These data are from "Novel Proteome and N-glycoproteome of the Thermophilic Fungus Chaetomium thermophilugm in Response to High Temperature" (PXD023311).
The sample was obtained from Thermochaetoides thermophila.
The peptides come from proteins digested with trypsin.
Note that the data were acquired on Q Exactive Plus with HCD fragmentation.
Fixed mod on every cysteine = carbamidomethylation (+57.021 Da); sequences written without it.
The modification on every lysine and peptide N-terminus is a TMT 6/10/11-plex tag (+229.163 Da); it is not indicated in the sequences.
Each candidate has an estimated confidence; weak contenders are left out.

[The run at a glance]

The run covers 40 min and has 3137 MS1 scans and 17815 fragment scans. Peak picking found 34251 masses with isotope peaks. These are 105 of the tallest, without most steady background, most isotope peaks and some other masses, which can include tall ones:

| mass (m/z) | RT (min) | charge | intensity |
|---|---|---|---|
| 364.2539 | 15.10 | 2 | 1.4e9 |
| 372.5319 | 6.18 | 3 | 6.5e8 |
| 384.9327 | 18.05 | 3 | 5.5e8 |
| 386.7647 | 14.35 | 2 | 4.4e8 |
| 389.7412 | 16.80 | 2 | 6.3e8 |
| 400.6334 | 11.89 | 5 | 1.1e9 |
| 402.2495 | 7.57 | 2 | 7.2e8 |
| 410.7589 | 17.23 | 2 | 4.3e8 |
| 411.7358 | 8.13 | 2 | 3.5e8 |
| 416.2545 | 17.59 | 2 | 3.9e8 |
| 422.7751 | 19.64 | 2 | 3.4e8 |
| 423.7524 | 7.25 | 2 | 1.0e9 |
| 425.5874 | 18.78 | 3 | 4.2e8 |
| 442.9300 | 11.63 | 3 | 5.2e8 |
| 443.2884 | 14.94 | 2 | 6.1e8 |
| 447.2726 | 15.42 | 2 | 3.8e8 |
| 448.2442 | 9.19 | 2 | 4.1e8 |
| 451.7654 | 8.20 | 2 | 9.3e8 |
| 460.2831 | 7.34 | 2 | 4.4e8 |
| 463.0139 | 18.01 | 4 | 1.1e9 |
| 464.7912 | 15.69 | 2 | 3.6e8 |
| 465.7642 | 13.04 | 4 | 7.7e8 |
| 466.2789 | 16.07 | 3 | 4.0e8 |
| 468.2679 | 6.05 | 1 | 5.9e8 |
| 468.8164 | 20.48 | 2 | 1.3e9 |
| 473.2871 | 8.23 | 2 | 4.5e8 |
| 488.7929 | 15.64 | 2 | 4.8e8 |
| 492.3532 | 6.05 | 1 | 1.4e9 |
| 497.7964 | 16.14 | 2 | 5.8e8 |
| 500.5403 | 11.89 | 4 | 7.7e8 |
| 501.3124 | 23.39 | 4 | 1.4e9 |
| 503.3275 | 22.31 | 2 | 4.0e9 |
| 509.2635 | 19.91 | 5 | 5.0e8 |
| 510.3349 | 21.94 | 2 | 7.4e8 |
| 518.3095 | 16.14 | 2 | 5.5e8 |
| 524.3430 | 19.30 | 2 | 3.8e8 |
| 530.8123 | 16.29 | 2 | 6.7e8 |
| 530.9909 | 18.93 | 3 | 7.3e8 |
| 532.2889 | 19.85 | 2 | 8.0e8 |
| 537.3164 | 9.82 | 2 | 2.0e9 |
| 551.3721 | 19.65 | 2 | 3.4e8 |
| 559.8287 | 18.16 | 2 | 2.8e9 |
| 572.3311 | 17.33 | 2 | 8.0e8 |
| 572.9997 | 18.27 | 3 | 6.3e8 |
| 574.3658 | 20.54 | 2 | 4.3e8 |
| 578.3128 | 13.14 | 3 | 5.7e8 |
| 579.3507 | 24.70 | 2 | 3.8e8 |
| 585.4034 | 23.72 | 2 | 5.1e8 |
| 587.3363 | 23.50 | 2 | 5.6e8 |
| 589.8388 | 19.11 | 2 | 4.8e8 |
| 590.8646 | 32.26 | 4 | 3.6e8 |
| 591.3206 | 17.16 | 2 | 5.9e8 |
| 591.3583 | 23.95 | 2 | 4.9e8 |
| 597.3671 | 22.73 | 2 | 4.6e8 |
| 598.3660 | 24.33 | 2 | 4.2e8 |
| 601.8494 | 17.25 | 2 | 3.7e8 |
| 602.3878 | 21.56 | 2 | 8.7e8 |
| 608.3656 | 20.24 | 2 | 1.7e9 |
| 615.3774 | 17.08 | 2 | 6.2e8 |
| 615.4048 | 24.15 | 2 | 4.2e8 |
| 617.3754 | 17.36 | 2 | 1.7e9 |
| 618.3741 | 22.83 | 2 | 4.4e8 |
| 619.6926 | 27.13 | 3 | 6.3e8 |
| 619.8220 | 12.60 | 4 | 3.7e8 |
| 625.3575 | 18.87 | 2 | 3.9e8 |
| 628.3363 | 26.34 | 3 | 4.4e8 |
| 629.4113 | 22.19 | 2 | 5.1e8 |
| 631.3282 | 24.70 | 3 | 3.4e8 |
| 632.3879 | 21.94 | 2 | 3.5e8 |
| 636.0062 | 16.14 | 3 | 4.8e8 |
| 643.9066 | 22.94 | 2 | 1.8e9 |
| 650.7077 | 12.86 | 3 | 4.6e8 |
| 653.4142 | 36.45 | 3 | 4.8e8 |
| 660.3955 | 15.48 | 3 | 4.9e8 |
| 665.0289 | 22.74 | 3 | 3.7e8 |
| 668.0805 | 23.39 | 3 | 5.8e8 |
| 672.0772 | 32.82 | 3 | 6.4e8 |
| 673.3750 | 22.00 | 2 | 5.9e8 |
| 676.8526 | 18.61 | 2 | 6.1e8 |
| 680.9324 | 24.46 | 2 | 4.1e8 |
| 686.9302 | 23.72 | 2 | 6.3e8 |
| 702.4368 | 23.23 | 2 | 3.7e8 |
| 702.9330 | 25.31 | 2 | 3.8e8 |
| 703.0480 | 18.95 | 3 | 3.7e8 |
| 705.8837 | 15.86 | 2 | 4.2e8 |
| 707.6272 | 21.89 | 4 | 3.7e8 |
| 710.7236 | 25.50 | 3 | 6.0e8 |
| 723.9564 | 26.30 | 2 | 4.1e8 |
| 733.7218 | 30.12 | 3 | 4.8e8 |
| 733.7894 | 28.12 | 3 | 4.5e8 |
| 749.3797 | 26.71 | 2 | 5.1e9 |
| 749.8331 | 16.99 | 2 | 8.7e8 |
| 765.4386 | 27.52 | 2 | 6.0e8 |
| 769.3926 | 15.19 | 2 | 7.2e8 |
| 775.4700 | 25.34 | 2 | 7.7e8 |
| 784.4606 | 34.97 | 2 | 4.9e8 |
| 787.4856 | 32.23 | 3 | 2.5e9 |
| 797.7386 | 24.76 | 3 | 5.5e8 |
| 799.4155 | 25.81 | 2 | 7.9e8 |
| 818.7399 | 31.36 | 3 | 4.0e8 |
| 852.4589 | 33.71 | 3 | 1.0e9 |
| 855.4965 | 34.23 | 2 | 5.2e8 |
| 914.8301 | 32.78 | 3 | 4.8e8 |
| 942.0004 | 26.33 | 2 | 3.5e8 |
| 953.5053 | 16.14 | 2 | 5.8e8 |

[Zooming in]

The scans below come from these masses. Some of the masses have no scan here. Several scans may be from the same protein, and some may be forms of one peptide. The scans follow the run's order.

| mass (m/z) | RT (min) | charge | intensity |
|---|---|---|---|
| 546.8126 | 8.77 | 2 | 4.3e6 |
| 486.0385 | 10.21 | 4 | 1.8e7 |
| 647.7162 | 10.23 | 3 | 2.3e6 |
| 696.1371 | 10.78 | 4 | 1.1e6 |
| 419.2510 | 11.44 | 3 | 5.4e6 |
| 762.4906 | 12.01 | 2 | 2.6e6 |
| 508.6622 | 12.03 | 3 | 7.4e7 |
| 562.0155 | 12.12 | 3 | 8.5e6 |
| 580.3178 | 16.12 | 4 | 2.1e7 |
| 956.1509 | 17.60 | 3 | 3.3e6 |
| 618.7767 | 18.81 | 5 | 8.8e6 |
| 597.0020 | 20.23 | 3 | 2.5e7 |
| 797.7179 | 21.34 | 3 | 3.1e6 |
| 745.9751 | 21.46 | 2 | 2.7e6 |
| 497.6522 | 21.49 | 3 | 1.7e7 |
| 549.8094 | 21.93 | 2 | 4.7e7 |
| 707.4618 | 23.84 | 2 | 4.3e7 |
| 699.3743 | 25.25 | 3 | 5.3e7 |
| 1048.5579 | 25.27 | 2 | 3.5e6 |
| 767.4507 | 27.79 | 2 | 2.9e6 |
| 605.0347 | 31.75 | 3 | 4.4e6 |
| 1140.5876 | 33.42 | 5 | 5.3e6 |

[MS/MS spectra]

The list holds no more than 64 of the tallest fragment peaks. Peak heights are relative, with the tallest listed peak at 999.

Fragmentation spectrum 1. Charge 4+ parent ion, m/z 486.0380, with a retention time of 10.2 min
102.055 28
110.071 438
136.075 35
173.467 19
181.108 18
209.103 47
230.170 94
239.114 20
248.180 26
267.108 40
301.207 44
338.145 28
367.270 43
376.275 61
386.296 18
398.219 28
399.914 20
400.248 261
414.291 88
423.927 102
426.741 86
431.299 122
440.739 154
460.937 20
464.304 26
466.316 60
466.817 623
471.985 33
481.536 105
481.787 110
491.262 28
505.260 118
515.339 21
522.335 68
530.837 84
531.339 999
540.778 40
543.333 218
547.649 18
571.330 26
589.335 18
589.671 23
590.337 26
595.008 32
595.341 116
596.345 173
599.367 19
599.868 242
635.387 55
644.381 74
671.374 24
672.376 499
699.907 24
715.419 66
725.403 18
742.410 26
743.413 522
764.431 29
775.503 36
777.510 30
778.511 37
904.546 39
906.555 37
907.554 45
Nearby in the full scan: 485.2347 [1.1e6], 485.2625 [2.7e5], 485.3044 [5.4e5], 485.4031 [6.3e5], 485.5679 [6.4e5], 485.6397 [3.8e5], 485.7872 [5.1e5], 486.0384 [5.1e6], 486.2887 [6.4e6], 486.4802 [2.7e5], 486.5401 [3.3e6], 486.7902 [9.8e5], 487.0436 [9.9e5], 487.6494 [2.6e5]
Ion assignments: 376.28 (y_1); 367.27 (y_2^2); 431.30 (y_3^2); 466.82 (y_4^2); 531.34 (y_5^2); 599.87 (y_6^2); 400.25 (y_6^3); 635.39 (y_7^2); 423.93 (y_7^3); 699.91 (y_8^2); 764.43 (y_9^2); 547.65 (y_10^3); 301.21 (b_1); 414.29 (b_2); 543.33 (b_3); 672.38 (b_4); 743.41 (b_5); 440.74 (b_6^2); 505.26 (b_7^2); 540.78 (b_8^2); 522.34 (y_5-H2O^2); 725.40 (b_5-H2O); 386.30 (a_2); 515.34 (a_3); 644.38 (a_4); 715.42 (a_5); 481.54 (precursor-H2O^4); 481.79 (precursor-NH3^4); 181.11 (AH-CO internal); 209.10 (AH internal); 239.11 (HE-CO internal); 267.11 (HE internal); 338.15 (EAH internal); 102.06 (immonium E); 110.07 (immonium H); 230.17 (intact tag)
Peptide: AIEEAHEAQKK (confidence 0.99)

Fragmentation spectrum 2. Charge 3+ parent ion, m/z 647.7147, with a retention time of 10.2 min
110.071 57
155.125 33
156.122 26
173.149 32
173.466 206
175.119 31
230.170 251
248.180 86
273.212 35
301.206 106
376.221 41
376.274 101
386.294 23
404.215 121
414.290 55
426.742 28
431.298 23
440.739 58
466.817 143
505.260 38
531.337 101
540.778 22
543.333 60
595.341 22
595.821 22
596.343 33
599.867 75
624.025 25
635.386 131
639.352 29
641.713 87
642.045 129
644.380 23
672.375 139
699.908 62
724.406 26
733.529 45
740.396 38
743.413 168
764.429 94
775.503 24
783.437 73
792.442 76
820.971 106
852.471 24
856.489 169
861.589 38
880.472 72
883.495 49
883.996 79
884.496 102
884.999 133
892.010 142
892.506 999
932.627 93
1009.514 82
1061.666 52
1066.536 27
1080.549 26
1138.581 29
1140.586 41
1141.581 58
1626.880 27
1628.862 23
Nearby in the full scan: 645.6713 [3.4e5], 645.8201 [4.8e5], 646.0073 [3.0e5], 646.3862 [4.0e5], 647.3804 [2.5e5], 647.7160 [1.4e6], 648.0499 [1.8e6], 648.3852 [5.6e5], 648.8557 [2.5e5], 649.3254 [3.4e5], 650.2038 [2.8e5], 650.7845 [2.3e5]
The same neutral mass as scan 1, at another charge and at about the same time. The peaks in common include scan 1's y_1, y_3^2, y_4^2, y_5^2, y_6^2, y_7^2, y_8^2 and y_9^2.
Ion assignments: 376.27 (y_1); 733.53 (y_2); 861.59 (y_3); 431.30 (y_3^2); 932.63 (y_4); 466.82 (y_4^2); 1061.67 (y_5); 531.34 (y_5^2); 599.87 (y_6^2); 635.39 (y_7^2); 699.91 (y_8^2); 764.43 (y_9^2); 820.97 (y_10^2); 301.21 (b_1); 414.29 (b_2); 543.33 (b_3); 672.38 (b_4); 743.41 (b_5); 880.47 (b_6); 440.74 (b_6^2); 1009.51 (b_7); 505.26 (b_7^2); 1080.55 (b_8); 540.78 (b_8^2); 783.44 (b_10^2); 273.21 (a_1); 386.29 (a_2); 644.38 (a_4); 852.47 (a_6); 641.71 (precursor-H2O^3); 642.05 (precursor-NH3^3); 110.07 (immonium H); 230.17 (intact tag)
Peptide: AIEEAHEAQKK (confidence 0.99)

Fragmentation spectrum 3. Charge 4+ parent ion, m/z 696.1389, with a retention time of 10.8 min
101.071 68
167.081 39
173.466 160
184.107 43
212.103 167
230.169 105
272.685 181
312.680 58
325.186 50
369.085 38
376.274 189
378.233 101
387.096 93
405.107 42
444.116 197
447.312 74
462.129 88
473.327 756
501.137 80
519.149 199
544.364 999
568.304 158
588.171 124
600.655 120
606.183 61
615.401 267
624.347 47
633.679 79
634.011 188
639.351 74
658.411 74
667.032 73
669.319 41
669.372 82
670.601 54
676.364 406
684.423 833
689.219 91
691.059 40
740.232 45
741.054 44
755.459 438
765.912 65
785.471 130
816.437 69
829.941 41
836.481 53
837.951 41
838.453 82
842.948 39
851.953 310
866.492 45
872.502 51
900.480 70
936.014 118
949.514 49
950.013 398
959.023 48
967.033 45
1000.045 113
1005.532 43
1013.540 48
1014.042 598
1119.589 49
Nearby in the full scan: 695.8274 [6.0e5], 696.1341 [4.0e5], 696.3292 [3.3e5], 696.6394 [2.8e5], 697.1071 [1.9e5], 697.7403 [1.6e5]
Ion assignments: 376.27 (y_1); 447.31 (y_2); 544.36 (y_3); 272.69 (y_3^2); 658.41 (y_4); 755.46 (y_5); 378.23 (y_5^2); 765.91 (b_9^2); 816.44 (b_10^2); 851.95 (b_11^2); 568.30 (b_11^3); 900.48 (b_12^2); 600.66 (b_12^3); 950.01 (b_13^2); 633.68 (b_13^3); 1014.04 (b_14^2); 676.36 (b_14^3); 1119.59 (b_16^2); 866.49 (y_6-NH3); 842.95 (b_11-H2O^2); 1005.53 (b_14-NH3^2); 184.11 (PN-CO internal); 212.10 (PN internal); 325.19 (PVQ internal); 101.07 (immonium Q); 230.17 (intact tag)
Peptide: RPSDEEKTETAPVQPNPAK (confidence 0.99)

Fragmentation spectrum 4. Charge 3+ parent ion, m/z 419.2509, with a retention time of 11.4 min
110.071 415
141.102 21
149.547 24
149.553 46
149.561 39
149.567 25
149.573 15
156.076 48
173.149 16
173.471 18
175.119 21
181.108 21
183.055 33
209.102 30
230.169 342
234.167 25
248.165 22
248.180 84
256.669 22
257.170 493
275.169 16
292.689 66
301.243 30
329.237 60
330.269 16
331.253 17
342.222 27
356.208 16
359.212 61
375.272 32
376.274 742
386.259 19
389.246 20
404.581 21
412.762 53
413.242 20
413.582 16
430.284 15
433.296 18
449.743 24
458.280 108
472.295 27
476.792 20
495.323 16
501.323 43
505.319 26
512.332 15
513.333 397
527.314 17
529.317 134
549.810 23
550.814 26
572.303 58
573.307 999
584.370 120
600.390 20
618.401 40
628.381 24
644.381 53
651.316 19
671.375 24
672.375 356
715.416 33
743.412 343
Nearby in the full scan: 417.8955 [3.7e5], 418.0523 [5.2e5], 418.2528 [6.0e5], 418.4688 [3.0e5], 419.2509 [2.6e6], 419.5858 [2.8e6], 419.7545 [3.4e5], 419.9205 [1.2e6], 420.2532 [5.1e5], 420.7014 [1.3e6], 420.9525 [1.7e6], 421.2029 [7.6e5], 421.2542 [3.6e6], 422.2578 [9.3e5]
Ion assignments: 376.27 (y_1); 513.33 (y_2); 257.17 (y_2^2); 584.37 (y_3); 292.69 (y_3^2); 342.22 (y_4^2); 329.24 (b_1); 458.28 (b_2); 573.31 (b_3); 672.38 (b_4); 743.41 (b_5); 495.32 (y_2-H2O); 301.24 (a_1); 430.28 (a_2); 644.38 (a_4); 715.42 (a_5); 181.11 (AH-CO internal); 209.10 (AH internal); 110.07 (immonium H); 230.17 (intact tag)
Peptide: VEDVAHK (confidence 0.99)

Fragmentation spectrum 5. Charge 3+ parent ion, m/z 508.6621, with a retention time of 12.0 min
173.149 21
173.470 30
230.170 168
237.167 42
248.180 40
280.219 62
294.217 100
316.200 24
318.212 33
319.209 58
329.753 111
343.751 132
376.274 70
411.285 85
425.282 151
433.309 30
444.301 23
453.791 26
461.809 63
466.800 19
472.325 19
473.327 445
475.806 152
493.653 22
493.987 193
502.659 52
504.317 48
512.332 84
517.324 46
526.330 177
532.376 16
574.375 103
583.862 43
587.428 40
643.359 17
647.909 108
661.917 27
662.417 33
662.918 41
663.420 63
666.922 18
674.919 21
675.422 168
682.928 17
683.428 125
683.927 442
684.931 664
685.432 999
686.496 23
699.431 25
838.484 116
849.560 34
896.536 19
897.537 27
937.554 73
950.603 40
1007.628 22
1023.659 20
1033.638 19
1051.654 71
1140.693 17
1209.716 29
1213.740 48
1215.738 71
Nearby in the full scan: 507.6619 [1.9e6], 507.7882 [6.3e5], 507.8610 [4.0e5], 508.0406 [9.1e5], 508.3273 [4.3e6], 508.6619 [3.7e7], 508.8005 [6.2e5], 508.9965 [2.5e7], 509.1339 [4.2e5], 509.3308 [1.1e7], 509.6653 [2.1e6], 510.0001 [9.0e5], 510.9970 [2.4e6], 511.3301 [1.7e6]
Ion assignments: 376.27 (y_1); 473.33 (y_2); 237.17 (y_2^2); 574.38 (y_3); 675.42 (y_4); 838.48 (y_5); 937.55 (y_6); 587.43 (b_1); 294.22 (b_1^2); 686.50 (b_2); 343.75 (b_2^2); 849.56 (b_3); 425.28 (b_3^2); 950.60 (b_4); 475.81 (b_4^2); 1051.65 (b_5); 526.33 (b_5^2); 466.80 (b_4-H2O^2); 1033.64 (b_5-H2O); 517.32 (b_5-H2O^2); 1023.66 (a_5); 502.66 (precursor-H2O^3); 230.17 (intact tag)
Peptide: KVYTTPK (confidence 0.99)

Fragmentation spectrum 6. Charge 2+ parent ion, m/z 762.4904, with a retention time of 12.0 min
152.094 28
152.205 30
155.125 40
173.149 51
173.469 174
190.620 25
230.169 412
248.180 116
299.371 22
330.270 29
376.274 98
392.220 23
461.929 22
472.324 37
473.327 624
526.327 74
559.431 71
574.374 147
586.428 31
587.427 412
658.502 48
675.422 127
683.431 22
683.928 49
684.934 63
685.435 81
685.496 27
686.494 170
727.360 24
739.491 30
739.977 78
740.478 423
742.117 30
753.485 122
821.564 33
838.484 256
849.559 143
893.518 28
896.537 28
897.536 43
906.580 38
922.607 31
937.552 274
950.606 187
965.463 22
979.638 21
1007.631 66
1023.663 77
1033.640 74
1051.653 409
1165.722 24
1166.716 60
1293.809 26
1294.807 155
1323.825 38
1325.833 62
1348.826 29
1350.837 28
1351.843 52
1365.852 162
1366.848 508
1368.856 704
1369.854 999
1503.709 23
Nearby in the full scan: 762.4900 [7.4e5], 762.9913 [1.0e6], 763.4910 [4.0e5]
Same neutral mass as scan 5, in a different charge state and at about the same time. Recurring here: that scan's b_5, b_5^2, y_1, y_2, y_3, y_4, y_5 and y_6.
Ion assignments: 376.27 (y_1); 473.33 (y_2); 574.37 (y_3); 675.42 (y_4); 838.48 (y_5); 937.55 (y_6); 587.43 (b_1); 686.49 (b_2); 849.56 (b_3); 950.61 (b_4); 1051.65 (b_5); 526.33 (b_5^2); 1033.64 (b_5-H2O); 559.43 (a_1); 658.50 (a_2); 821.56 (a_3); 922.61 (a_4); 1023.66 (a_5); 753.49 (precursor-H2O^2); 230.17 (intact tag)
Peptide: KVYTTPK (confidence 0.99)

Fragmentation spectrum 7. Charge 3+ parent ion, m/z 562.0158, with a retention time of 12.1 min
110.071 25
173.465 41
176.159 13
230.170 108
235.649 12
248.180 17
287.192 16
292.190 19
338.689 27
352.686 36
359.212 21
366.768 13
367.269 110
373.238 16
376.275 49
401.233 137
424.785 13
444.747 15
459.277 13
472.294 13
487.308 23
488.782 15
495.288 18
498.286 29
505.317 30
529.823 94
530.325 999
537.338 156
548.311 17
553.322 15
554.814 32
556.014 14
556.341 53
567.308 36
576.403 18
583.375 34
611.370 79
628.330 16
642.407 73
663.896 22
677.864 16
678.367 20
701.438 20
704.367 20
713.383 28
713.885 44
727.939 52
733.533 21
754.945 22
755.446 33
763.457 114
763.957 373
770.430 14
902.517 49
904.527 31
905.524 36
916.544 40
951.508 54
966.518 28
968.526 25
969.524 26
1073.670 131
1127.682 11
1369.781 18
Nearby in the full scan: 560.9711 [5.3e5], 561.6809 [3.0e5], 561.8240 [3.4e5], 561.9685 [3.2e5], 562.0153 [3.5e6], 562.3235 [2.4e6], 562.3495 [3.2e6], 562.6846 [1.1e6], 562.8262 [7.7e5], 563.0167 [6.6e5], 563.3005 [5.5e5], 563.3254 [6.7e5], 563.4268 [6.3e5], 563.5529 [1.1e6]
Ion assignments: 376.28 (y_1); 733.53 (y_2); 367.27 (y_2^2); 424.79 (y_3^2); 1073.67 (y_5); 537.34 (y_5^2); 642.41 (y_7^2); 287.19 (b_1); 401.23 (b_2); 498.29 (b_3); 611.37 (b_4); 951.51 (b_7); 373.24 (a_2); 583.38 (a_4); 556.01 (precursor-H2O^3); 556.34 (precursor-NH3^3); 230.17 (intact tag)
Peptide: GNPIPQDKK (confidence 0.99)

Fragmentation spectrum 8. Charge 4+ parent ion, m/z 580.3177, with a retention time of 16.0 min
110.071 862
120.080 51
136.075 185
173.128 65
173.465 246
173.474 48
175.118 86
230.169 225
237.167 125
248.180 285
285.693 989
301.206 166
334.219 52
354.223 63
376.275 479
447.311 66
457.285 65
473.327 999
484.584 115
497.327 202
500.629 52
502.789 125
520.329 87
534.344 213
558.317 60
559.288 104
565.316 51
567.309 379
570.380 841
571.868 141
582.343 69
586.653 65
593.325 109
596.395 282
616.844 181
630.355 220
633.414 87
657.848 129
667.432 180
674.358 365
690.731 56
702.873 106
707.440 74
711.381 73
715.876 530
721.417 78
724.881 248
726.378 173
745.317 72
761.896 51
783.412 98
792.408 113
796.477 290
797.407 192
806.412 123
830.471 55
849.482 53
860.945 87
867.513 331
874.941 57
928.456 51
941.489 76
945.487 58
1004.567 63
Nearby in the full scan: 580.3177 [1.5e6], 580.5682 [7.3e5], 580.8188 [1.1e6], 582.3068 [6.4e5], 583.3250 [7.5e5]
Ion assignments: 376.28 (y_1); 473.33 (y_2); 237.17 (y_2^2); 570.38 (y_3); 285.69 (y_3^2); 707.44 (y_4); 354.22 (y_4^2); 593.33 (y_8^2); 657.85 (y_9^2); 726.38 (y_10^2); 484.58 (y_10^3); 761.90 (y_11^2); 301.21 (b_1); 497.33 (b_3); 596.40 (b_4); 667.43 (b_5); 796.48 (b_6); 867.51 (b_7); 1004.57 (b_8); 502.79 (b_8^2); 567.31 (b_9^2); 616.84 (b_10^2); 674.36 (b_11^2); 724.88 (b_12^2); 806.41 (b_13^2); 874.94 (b_14^2); 715.88 (b_12-H2O^2); 797.41 (b_13-H2O^2); 110.07 (immonium H); 136.08 (immonium Y); 230.17 (intact tag)
Peptide: APVVAEAHEVDTYHPPK (confidence 0.99)

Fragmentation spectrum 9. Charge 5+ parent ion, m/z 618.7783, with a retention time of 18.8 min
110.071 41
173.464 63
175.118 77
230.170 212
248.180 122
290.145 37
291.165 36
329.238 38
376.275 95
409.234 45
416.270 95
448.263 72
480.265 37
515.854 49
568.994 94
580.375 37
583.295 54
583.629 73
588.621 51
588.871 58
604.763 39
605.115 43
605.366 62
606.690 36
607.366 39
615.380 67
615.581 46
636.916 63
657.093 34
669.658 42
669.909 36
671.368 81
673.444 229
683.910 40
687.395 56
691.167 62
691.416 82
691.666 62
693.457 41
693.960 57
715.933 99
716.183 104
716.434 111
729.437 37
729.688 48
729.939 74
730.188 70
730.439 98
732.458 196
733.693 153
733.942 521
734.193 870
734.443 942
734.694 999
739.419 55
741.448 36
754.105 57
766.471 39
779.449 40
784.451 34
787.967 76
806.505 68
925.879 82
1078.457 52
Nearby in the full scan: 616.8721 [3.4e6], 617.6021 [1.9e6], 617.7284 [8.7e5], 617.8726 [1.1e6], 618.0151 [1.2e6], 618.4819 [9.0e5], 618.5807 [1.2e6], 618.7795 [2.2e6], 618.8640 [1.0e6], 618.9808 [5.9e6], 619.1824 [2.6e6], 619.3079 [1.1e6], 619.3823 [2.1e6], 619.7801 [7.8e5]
Ion assignments: 376.28 (y_1); 673.44 (y_4); 515.85 (y_5^2); 580.38 (y_6^2); 636.92 (y_7^2); 693.46 (y_8^2); 806.51 (y_10^2); 657.09 (y_11^3); 732.46 (y_13^3); 329.24 (b_1); 416.27 (b_2); 739.42 (b_5); 448.26 (b_6^2); 568.99 (b_11^3); 606.69 (b_12^3); 687.40 (b_14^3); 615.38 (precursor-NH3^5); 230.17 (intact tag); 615.58 (precursor-NH3^5 isotope); 693.96 (y_8^2 isotope)
Peptide: VSPPERPEKPEILEKPSIK (confidence 0.99)

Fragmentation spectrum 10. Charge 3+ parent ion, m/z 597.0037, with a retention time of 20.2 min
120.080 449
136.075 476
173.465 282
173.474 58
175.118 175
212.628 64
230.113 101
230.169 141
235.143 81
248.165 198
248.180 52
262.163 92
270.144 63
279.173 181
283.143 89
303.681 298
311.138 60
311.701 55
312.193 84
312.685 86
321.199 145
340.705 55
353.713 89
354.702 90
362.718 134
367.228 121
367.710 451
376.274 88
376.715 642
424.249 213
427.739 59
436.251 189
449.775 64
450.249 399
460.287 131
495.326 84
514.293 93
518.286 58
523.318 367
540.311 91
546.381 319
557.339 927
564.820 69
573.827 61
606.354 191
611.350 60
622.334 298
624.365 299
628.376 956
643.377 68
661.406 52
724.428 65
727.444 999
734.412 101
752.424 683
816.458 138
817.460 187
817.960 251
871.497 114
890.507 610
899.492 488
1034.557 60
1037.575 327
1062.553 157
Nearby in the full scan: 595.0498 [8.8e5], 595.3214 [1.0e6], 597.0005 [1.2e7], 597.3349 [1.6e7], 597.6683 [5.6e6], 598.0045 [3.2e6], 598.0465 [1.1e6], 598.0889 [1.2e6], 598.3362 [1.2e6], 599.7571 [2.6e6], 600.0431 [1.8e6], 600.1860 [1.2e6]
Ion assignments: 175.12 (y_1); 460.29 (y_4); 557.34 (y_5); 279.17 (y_5^2); 628.38 (y_6); 727.44 (y_7); 890.51 (y_8); 1037.58 (y_9); 367.23 (b_1); 424.25 (b_2); 212.63 (b_2^2); 523.32 (b_3); 262.16 (b_3^2); 624.37 (b_4); 312.69 (b_4^2); 752.42 (b_5); 376.72 (b_5^2); 899.49 (b_6); 450.25 (b_6^2); 1062.55 (b_7); 540.31 (y_5-NH3); 611.35 (y_6-NH3); 606.35 (b_4-H2O); 303.68 (b_4-H2O^2); 734.41 (b_5-H2O); 367.71 (b_5-H2O^2); 495.33 (a_3); 724.43 (a_5); 871.50 (a_6); 1034.56 (a_7); 230.11 (TQ internal); 270.14 (APT internal); 283.14 (FY-CO internal); 311.14 (FY internal); 120.08 (immonium F); 136.08 (immonium Y); 230.17 (intact tag)
Peptide: HGVTQFYVAPTALR (confidence 0.99)

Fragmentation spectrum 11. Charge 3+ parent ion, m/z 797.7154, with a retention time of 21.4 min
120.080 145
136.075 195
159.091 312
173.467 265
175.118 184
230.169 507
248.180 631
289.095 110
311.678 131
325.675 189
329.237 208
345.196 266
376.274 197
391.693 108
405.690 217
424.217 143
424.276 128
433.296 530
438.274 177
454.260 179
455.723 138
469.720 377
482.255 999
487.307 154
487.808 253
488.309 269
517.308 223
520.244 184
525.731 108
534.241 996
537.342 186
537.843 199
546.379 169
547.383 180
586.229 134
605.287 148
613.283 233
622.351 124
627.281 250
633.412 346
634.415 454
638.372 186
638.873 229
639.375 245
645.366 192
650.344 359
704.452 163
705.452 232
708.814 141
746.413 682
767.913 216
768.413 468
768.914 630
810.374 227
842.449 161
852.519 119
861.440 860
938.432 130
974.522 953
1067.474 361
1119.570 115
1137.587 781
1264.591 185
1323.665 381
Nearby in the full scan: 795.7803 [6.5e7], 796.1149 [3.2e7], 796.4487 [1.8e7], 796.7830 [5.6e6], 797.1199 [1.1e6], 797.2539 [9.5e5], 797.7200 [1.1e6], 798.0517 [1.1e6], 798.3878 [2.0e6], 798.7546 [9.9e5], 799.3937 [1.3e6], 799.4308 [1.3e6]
Ion assignments: 175.12 (y_1); 517.31 (y_5); 645.37 (y_6); 746.41 (y_7); 861.44 (y_8); 974.52 (y_9); 1137.59 (y_10); 1323.67 (y_11); 345.20 (b_1); 482.26 (b_2); 650.34 (b_4); 325.68 (b_4^2); 810.37 (b_5); 405.69 (b_5^2); 938.43 (b_6); 469.72 (b_6^2); 1067.47 (b_7); 534.24 (b_7^2); 627.28 (b_8^2); 708.81 (b_9^2); 1119.57 (y_10-H2O); 525.73 (b_7-NH3^2); 454.26 (a_2); 622.35 (a_4); 289.10 (CQ internal); 586.23 (PACQE internal); 136.08 (immonium Y); 159.09 (immonium W); 230.17 (intact tag)
Peptide: DHPACQEWYLDTQGTALR as its M+1 isotope (confidence 0.99)

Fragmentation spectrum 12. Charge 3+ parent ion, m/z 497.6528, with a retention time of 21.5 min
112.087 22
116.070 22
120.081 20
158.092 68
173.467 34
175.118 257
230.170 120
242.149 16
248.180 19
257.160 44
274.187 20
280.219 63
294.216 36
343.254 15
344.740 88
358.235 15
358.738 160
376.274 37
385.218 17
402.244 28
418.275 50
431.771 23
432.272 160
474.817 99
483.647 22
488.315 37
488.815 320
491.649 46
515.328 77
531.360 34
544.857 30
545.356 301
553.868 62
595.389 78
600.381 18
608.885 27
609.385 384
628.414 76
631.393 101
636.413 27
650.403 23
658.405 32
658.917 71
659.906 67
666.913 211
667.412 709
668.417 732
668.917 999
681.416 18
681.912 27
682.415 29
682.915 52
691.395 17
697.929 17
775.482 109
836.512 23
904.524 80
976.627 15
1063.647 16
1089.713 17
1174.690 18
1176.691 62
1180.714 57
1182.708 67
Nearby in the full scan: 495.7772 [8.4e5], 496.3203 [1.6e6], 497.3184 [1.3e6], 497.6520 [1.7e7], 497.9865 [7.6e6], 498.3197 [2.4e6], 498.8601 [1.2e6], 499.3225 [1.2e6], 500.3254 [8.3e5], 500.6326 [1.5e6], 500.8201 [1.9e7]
Ion assignments: 175.12 (y_1); 274.19 (y_2); 402.24 (y_3); 515.33 (y_4); 628.41 (y_5); 775.48 (y_6); 904.52 (y_7); 294.22 (b_1^2); 358.74 (b_2^2); 432.27 (b_3^2); 976.63 (b_4); 488.82 (b_4^2); 1089.71 (b_5); 545.36 (b_5^2); 609.39 (b_6^2); 658.92 (b_7^2); 158.09 (y_1-NH3); 257.16 (y_2-NH3); 385.22 (y_3-NH3); 600.38 (b_6-H2O^2); 650.40 (b_7-NH3^2); 491.65 (precursor-H2O^3); 112.09 (immonium R-NH3); 120.08 (immonium F); 230.17 (intact tag)
Peptide: KEFILQVR (confidence 0.99)

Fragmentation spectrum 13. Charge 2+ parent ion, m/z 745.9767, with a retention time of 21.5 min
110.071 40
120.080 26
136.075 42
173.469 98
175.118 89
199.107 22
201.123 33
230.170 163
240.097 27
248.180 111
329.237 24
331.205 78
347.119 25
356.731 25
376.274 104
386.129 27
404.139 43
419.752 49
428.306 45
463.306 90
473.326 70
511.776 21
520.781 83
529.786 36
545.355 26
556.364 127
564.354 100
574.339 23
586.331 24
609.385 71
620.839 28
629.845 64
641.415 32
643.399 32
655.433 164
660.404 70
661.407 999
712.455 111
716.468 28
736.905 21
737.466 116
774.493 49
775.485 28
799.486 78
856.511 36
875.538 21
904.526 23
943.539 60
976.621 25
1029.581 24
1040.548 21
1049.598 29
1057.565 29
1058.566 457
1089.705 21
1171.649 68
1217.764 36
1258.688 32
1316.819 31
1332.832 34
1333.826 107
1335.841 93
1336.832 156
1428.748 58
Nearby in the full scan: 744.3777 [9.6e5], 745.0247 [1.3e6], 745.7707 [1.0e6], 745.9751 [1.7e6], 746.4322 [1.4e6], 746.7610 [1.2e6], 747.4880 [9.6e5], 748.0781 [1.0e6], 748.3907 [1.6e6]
Same neutral mass as scan 12, in a different charge state and at about the same time. Recurring here: scan 12's b_4, b_5, b_5^2, b_6^2, y_1, y_6 and y_7.
Ion assignments: 175.12 (y_1); 775.49 (y_6); 904.53 (y_7); 716.47 (b_2); 976.62 (b_4); 1089.71 (b_5); 545.36 (b_5^2); 1217.76 (b_6); 609.39 (b_6^2); 1316.82 (b_7); 737.47 (precursor-NH3^2); 120.08 (immonium F); 230.17 (intact tag)
Peptide: KEFILQVR (confidence 0.90)

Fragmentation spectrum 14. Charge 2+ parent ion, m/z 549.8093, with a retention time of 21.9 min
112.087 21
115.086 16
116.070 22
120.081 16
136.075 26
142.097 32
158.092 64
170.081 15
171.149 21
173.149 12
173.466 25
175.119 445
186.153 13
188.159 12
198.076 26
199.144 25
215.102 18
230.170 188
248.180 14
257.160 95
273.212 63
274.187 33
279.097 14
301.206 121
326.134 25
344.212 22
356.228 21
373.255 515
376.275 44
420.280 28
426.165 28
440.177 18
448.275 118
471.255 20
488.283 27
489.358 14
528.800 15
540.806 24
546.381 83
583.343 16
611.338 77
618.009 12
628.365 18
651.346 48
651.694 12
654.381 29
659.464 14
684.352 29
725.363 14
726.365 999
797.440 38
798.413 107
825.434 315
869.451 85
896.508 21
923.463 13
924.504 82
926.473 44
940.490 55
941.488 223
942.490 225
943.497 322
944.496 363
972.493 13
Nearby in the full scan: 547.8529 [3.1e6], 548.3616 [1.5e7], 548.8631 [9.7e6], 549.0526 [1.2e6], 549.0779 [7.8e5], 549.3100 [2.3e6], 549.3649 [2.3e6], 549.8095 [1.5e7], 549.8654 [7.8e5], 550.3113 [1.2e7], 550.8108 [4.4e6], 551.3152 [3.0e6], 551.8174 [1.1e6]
Ion assignments: 175.12 (y_1); 274.19 (y_2); 373.26 (y_3); 488.28 (y_4); 651.35 (y_5); 798.41 (y_6); 301.21 (b_1); 448.28 (b_2); 611.34 (b_3); 726.37 (b_4); 825.43 (b_5); 924.50 (b_6); 158.09 (y_1-NH3); 257.16 (y_2-NH3); 356.23 (y_3-NH3); 471.26 (y_4-NH3); 273.21 (a_1); 420.28 (a_2); 583.34 (a_3); 797.44 (a_5); 896.51 (a_6); 540.81 (precursor-H2O^2); 171.15 (VV-CO internal); 199.14 (VV internal); 215.10 (DV internal); 279.10 (YD internal); 426.17 (FYD internal); 112.09 (immonium R-NH3); 120.08 (immonium F); 136.08 (immonium Y); 230.17 (intact tag)
Peptide: AFYDVVR (confidence 0.99)

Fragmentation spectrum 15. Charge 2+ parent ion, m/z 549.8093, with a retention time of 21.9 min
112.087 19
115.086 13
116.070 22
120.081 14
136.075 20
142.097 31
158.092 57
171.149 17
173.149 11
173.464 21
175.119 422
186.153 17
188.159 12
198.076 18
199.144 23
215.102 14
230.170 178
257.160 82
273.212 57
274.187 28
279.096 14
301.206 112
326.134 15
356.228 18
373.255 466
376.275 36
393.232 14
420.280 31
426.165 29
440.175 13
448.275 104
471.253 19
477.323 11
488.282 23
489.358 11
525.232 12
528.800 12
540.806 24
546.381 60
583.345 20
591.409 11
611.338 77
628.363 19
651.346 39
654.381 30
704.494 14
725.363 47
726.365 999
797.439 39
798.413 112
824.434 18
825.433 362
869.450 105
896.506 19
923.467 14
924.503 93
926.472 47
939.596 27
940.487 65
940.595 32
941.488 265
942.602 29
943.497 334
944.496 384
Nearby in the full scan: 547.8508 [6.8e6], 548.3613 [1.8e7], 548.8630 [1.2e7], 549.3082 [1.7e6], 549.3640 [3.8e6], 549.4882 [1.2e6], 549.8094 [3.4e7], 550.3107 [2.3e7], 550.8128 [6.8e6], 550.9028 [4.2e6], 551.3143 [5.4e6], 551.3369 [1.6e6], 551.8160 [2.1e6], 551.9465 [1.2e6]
Same precursor as scan 14 and at about the same time. The peaks in common include that scan's b_5, b_6, y_1, y_2, y_3, y_4, y_5 and y_6.
Ion assignments: 175.12 (y_1); 274.19 (y_2); 373.26 (y_3); 488.28 (y_4); 651.35 (y_5); 798.41 (y_6); 301.21 (b_1); 448.28 (b_2); 611.34 (b_3); 726.37 (b_4); 825.43 (b_5); 924.50 (b_6); 158.09 (y_1-NH3); 257.16 (y_2-NH3); 356.23 (y_3-NH3); 471.25 (y_4-NH3); 273.21 (a_1); 420.28 (a_2); 583.35 (a_3); 797.44 (a_5); 896.51 (a_6); 540.81 (precursor-H2O^2); 171.15 (VV-CO internal); 199.14 (VV internal); 215.10 (DV internal); 279.10 (YD internal); 426.17 (FYD internal); 525.23 (FYDV internal); 112.09 (immonium R-NH3); 120.08 (immonium F); 136.08 (immonium Y); 230.17 (intact tag)
Peptide: AFYDVVR (confidence 0.99)

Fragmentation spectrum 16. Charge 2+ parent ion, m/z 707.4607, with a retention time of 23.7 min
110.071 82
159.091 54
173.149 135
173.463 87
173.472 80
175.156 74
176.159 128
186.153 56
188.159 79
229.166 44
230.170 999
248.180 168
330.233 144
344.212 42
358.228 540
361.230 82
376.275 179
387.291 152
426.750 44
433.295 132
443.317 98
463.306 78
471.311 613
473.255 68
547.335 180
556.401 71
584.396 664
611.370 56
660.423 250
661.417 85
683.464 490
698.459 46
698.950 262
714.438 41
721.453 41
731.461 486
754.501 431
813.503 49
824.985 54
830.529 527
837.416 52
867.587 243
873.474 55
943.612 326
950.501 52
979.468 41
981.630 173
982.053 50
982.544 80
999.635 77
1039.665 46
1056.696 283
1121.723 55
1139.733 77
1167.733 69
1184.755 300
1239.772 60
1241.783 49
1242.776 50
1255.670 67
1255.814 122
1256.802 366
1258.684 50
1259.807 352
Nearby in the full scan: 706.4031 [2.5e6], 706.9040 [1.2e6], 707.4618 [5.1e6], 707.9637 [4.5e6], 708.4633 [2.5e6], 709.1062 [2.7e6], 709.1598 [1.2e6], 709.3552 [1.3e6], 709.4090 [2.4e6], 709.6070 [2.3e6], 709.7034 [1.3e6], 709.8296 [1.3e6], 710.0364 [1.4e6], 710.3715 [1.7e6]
Ion assignments: nothing assigned
Peptide: unidentified

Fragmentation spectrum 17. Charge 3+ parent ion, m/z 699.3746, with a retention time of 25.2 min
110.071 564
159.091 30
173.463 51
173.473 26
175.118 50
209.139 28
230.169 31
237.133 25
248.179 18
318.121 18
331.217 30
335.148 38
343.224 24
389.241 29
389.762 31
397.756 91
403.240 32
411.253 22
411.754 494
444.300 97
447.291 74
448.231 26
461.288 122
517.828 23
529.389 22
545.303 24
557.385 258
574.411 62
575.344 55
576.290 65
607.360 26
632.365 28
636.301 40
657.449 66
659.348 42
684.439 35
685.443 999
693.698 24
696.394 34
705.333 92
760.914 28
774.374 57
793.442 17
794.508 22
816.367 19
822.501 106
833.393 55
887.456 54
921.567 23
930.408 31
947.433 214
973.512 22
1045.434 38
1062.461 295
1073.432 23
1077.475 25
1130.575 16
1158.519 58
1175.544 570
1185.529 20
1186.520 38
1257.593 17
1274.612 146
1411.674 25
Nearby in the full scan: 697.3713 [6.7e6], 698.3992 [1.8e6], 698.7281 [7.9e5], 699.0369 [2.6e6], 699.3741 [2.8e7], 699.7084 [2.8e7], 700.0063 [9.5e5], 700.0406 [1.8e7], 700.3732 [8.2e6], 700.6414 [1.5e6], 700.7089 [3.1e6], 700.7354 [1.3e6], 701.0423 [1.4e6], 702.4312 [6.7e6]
Ion assignments: 175.12 (y_1); 335.15 (y_2); 448.23 (y_3); 576.29 (y_4); 705.33 (y_5); 833.39 (y_6); 947.43 (y_7); 1062.46 (y_8); 1175.54 (y_9); 1274.61 (y_10); 1411.67 (y_11); 331.22 (b_1); 444.30 (b_2); 557.39 (b_3); 685.44 (b_4); 822.50 (b_5); 411.75 (b_5^2); 921.57 (b_6); 461.29 (b_6^2); 517.83 (b_7^2); 575.34 (b_8^2); 632.37 (b_9^2); 696.39 (b_10^2); 760.91 (b_11^2); 318.12 (y_2-NH3); 816.37 (y_6-NH3); 930.41 (y_7-NH3); 1045.43 (y_8-NH3); 1158.52 (y_9-NH3); 1257.59 (y_10-NH3); 403.24 (b_5-NH3^2); 529.39 (a_3); 657.45 (a_4); 794.51 (a_5); 693.70 (precursor-NH3^3); 209.14 (HV-CO internal); 237.13 (HV internal); 110.07 (immonium H); 230.17 (intact tag)
Peptide: TLLQHVLDNQEQICR (confidence 0.99)

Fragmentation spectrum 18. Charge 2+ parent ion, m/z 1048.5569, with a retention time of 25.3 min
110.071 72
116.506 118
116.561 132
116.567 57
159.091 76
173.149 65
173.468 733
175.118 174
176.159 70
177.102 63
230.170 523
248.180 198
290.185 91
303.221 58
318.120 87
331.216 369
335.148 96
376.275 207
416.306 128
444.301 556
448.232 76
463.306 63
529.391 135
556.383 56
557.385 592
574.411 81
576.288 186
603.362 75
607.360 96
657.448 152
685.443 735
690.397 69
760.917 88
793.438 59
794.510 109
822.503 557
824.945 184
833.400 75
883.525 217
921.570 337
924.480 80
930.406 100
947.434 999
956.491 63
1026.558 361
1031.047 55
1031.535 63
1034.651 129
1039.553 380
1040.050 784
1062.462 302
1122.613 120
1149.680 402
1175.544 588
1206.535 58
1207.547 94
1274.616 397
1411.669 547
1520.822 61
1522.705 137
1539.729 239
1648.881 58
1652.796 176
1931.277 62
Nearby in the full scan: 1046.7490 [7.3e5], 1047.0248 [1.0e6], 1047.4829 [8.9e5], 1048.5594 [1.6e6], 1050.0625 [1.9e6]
The same neutral mass as scan 17, at another charge and at about the same time. Recurring here: scan 17's y_2, y_3, y_4, y_7, y_8, y_9, y_10 and y_11.
Ion assignments: 175.12 (y_1); 335.15 (y_2); 448.23 (y_3); 576.29 (y_4); 947.43 (y_7); 1062.46 (y_8); 1175.54 (y_9); 1274.62 (y_10); 1411.67 (y_11); 1539.73 (y_12); 331.22 (b_1); 444.30 (b_2); 557.39 (b_3); 685.44 (b_4); 822.50 (b_5); 921.57 (b_6); 1034.65 (b_7); 1149.68 (b_8); 1520.82 (b_11); 760.92 (b_11^2); 1648.88 (b_12); 824.95 (b_12^2); 318.12 (y_2-NH3); 930.41 (y_7-NH3); 1522.71 (y_12-NH3); 303.22 (a_1); 416.31 (a_2); 529.39 (a_3); 657.45 (a_4); 794.51 (a_5); 1039.55 (precursor-H2O^2); 1040.05 (precursor-NH3^2); 110.07 (immonium H); 230.17 (intact tag)
Peptide: TLLQHVLDNQEQICR (confidence 0.99)

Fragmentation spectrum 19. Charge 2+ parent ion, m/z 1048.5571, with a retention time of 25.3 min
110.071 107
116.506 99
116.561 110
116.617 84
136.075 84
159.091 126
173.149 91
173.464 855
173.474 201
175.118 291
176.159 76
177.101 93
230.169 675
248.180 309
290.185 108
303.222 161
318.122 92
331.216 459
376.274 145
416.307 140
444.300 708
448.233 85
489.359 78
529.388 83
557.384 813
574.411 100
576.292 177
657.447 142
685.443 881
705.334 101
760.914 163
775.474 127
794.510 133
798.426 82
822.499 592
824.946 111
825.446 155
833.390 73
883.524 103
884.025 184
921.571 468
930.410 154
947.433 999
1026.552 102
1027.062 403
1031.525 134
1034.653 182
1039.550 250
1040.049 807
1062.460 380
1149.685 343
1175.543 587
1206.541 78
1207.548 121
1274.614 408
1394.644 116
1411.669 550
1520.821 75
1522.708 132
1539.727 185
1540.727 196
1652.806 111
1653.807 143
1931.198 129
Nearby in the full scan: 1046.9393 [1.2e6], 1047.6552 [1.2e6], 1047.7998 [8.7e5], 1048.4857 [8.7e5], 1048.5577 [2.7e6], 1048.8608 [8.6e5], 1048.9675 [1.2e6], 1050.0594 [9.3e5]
The same precursor as scan 18 and at about the same time. Shared peaks include scan 18's y_3, y_4, y_7, y_8, y_9, y_10, y_11 and y_12.
Ion assignments: 175.12 (y_1); 448.23 (y_3); 576.29 (y_4); 705.33 (y_5); 833.39 (y_6); 947.43 (y_7); 1062.46 (y_8); 1175.54 (y_9); 1274.61 (y_10); 1411.67 (y_11); 1539.73 (y_12); 1652.81 (y_13); 331.22 (b_1); 444.30 (b_2); 557.38 (b_3); 685.44 (b_4); 822.50 (b_5); 921.57 (b_6); 1034.65 (b_7); 1149.69 (b_8); 1520.82 (b_11); 760.91 (b_11^2); 824.95 (b_12^2); 318.12 (y_2-NH3); 930.41 (y_7-NH3); 1394.64 (y_11-NH3); 1522.71 (y_12-NH3); 303.22 (a_1); 416.31 (a_2); 529.39 (a_3); 657.45 (a_4); 794.51 (a_5); 1039.55 (precursor-H2O^2); 1040.05 (precursor-NH3^2); 110.07 (immonium H); 230.17 (intact tag); 825.45 (b_12^2 isotope); 1540.73 (y_12 isotope); 1653.81 (y_13 isotope)
Peptide: TLLQHVLDNQEQICR (confidence 0.99)

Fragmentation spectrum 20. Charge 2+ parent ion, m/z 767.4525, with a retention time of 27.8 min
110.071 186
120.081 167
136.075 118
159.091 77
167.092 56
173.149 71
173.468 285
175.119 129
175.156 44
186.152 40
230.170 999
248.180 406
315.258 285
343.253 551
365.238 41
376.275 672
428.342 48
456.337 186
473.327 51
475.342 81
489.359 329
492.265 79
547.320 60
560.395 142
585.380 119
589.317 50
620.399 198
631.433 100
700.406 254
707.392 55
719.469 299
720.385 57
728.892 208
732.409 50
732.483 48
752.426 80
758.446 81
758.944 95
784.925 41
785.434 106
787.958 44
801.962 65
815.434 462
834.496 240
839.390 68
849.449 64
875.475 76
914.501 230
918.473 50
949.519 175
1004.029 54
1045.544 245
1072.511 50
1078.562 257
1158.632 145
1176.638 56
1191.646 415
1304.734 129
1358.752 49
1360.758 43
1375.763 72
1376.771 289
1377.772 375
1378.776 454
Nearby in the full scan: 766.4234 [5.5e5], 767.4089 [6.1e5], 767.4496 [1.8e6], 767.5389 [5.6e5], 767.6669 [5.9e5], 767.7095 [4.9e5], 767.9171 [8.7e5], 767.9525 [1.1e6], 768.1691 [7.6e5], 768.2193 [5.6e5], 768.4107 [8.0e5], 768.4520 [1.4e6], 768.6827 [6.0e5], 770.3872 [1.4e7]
Ion assignments: 376.28 (y_1); 489.36 (y_2); 620.40 (y_3); 719.47 (y_4); 834.50 (y_5); 949.52 (y_6); 1078.56 (y_7); 1191.65 (y_8); 343.25 (b_1); 456.34 (b_2); 585.38 (b_3); 700.41 (b_4); 815.43 (b_5); 914.50 (b_6); 1045.54 (b_7); 1158.63 (b_8); 315.26 (a_1); 428.34 (a_2); 758.45 (precursor-H2O^2); 758.94 (precursor-NH3^2); 230.17 (intact tag)
Peptide: IIEDDVMLK (confidence 0.99)

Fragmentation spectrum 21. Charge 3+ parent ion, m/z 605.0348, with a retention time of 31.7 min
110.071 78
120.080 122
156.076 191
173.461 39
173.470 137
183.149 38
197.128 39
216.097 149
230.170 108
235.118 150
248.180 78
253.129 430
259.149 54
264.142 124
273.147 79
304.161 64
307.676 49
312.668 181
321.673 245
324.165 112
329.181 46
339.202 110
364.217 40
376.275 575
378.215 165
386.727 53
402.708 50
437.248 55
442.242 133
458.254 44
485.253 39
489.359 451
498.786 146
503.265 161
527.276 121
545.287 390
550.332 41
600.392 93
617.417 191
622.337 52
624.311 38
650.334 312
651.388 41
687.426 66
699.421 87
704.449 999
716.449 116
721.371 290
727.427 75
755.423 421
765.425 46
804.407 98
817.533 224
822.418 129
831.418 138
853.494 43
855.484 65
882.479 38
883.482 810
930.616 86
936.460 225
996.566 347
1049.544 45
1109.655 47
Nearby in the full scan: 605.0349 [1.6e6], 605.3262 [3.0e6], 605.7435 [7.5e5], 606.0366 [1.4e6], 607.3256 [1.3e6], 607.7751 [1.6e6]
Ion assignments: 376.28 (y_1); 489.36 (y_2); 617.42 (y_3); 704.45 (y_4); 817.53 (y_5); 930.62 (y_6); 458.25 (b_2); 545.29 (b_3); 755.42 (b_5); 883.48 (b_6); 996.57 (b_7); 1109.66 (b_8); 600.39 (y_3-NH3); 687.43 (y_4-NH3); 527.28 (b_3-H2O); 727.43 (a_5); 855.48 (a_6); 216.10 (SQ internal); 329.18 (ISQ internal); 339.20 (PIQ internal); 230.17 (intact tag)
Peptide: NNSPIQLISQLK (confidence 0.99)

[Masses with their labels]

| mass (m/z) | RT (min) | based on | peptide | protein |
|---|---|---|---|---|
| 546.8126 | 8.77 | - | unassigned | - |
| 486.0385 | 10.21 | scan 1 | AIEEAHEAQKK | aldehyde dehydrogenase (NAD(+)) (G0S195) |
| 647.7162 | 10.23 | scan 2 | AIEEAHEAQKK | aldehyde dehydrogenase (NAD(+)) (G0S195) |
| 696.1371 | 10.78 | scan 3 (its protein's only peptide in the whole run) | RPSDEEKTETAPVQPNPAK | WHIM1 domain-containing protein (G0S4P7) (rests on one peptide) |
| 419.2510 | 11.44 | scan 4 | VEDVAHK | DNA-directed RNA polymerase subunit (G0SCU7) |
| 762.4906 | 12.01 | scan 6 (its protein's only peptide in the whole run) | KVYTTPK | 40S ribosomal protein S27a-like protein (G0S2X5) (rests on one peptide) |
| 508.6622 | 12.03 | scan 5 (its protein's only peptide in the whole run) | KVYTTPK | 40S ribosomal protein S27a-like protein (G0S2X5) (rests on one peptide) |
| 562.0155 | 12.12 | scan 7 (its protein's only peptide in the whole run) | GNPIPQDKK | Fatty acid hydroxylase domain-containing protein (G0S343) (rests on one peptide) |
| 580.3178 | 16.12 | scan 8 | APVVAEAHEVDTYHPPK | Acetyl-coenzyme A synthetase (G0RZW2) |
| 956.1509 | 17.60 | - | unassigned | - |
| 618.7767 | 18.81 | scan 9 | VSPPERPEKPEILEKPSIK | aldehyde dehydrogenase (NAD(+)) (G0S195) |
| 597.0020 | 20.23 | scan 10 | HGVTQFYVAPTALR | Acetyl-coenzyme A synthetase (G0RZW2) |
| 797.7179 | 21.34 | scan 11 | DHPACQEWYLDTQGTALR as its M+1 isotope | DNA-directed RNA polymerase subunit (G0SCU7) |
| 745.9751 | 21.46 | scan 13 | KEFILQVR | Acetyl-coenzyme A synthetase (G0RZW2) |
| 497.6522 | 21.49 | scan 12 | KEFILQVR | Acetyl-coenzyme A synthetase (G0RZW2) |
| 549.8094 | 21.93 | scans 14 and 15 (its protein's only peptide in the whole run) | AFYDVVR | Ras-like protein (G0SDF9) (rests on one peptide) |
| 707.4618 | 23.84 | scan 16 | unassigned | - |
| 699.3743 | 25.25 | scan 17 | TLLQHVLDNQEQICR | aldehyde dehydrogenase (NAD(+)) (G0S195) |
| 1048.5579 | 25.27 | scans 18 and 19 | TLLQHVLDNQEQICR | aldehyde dehydrogenase (NAD(+)) (G0S195) |
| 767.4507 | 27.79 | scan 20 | IIEDDVMLK | DNA-directed RNA polymerase subunit (G0SCU7) |
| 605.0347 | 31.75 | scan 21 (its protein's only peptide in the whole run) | NNSPIQLISQLK | NADH-ubiquinone oxidoreductase chain 2 (G1DJ98) (rests on one peptide) |
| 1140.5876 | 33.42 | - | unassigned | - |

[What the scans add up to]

- Scans 1, 2, 9, 17, 18 and 19: 3 peptides of aldehyde dehydrogenase (NAD(+)) (CTHT_0012800, G0S195, Chaetomium thermophilum). These scans cover residues 61-79, 111-121 and 136-150 of its 608 residues.
- Scans 4, 11 and 20: 3 peptides of DNA-directed RNA polymerase subunit (CTHT_0058480, G0SCU7, Chaetomium thermophilum). These scans cover residues 1227-1233, 1274-1282 and 1324-1341 of its 1756 residues.
- Scans 8, 10, 12 and 13: 3 peptides of Acetyl-coenzyme A synthetase (CTHT_0004420, G0RZW2, Chaetomium thermophilum). These scans cover residues 374-390, 730-743 and 960-967 of its 1034 residues.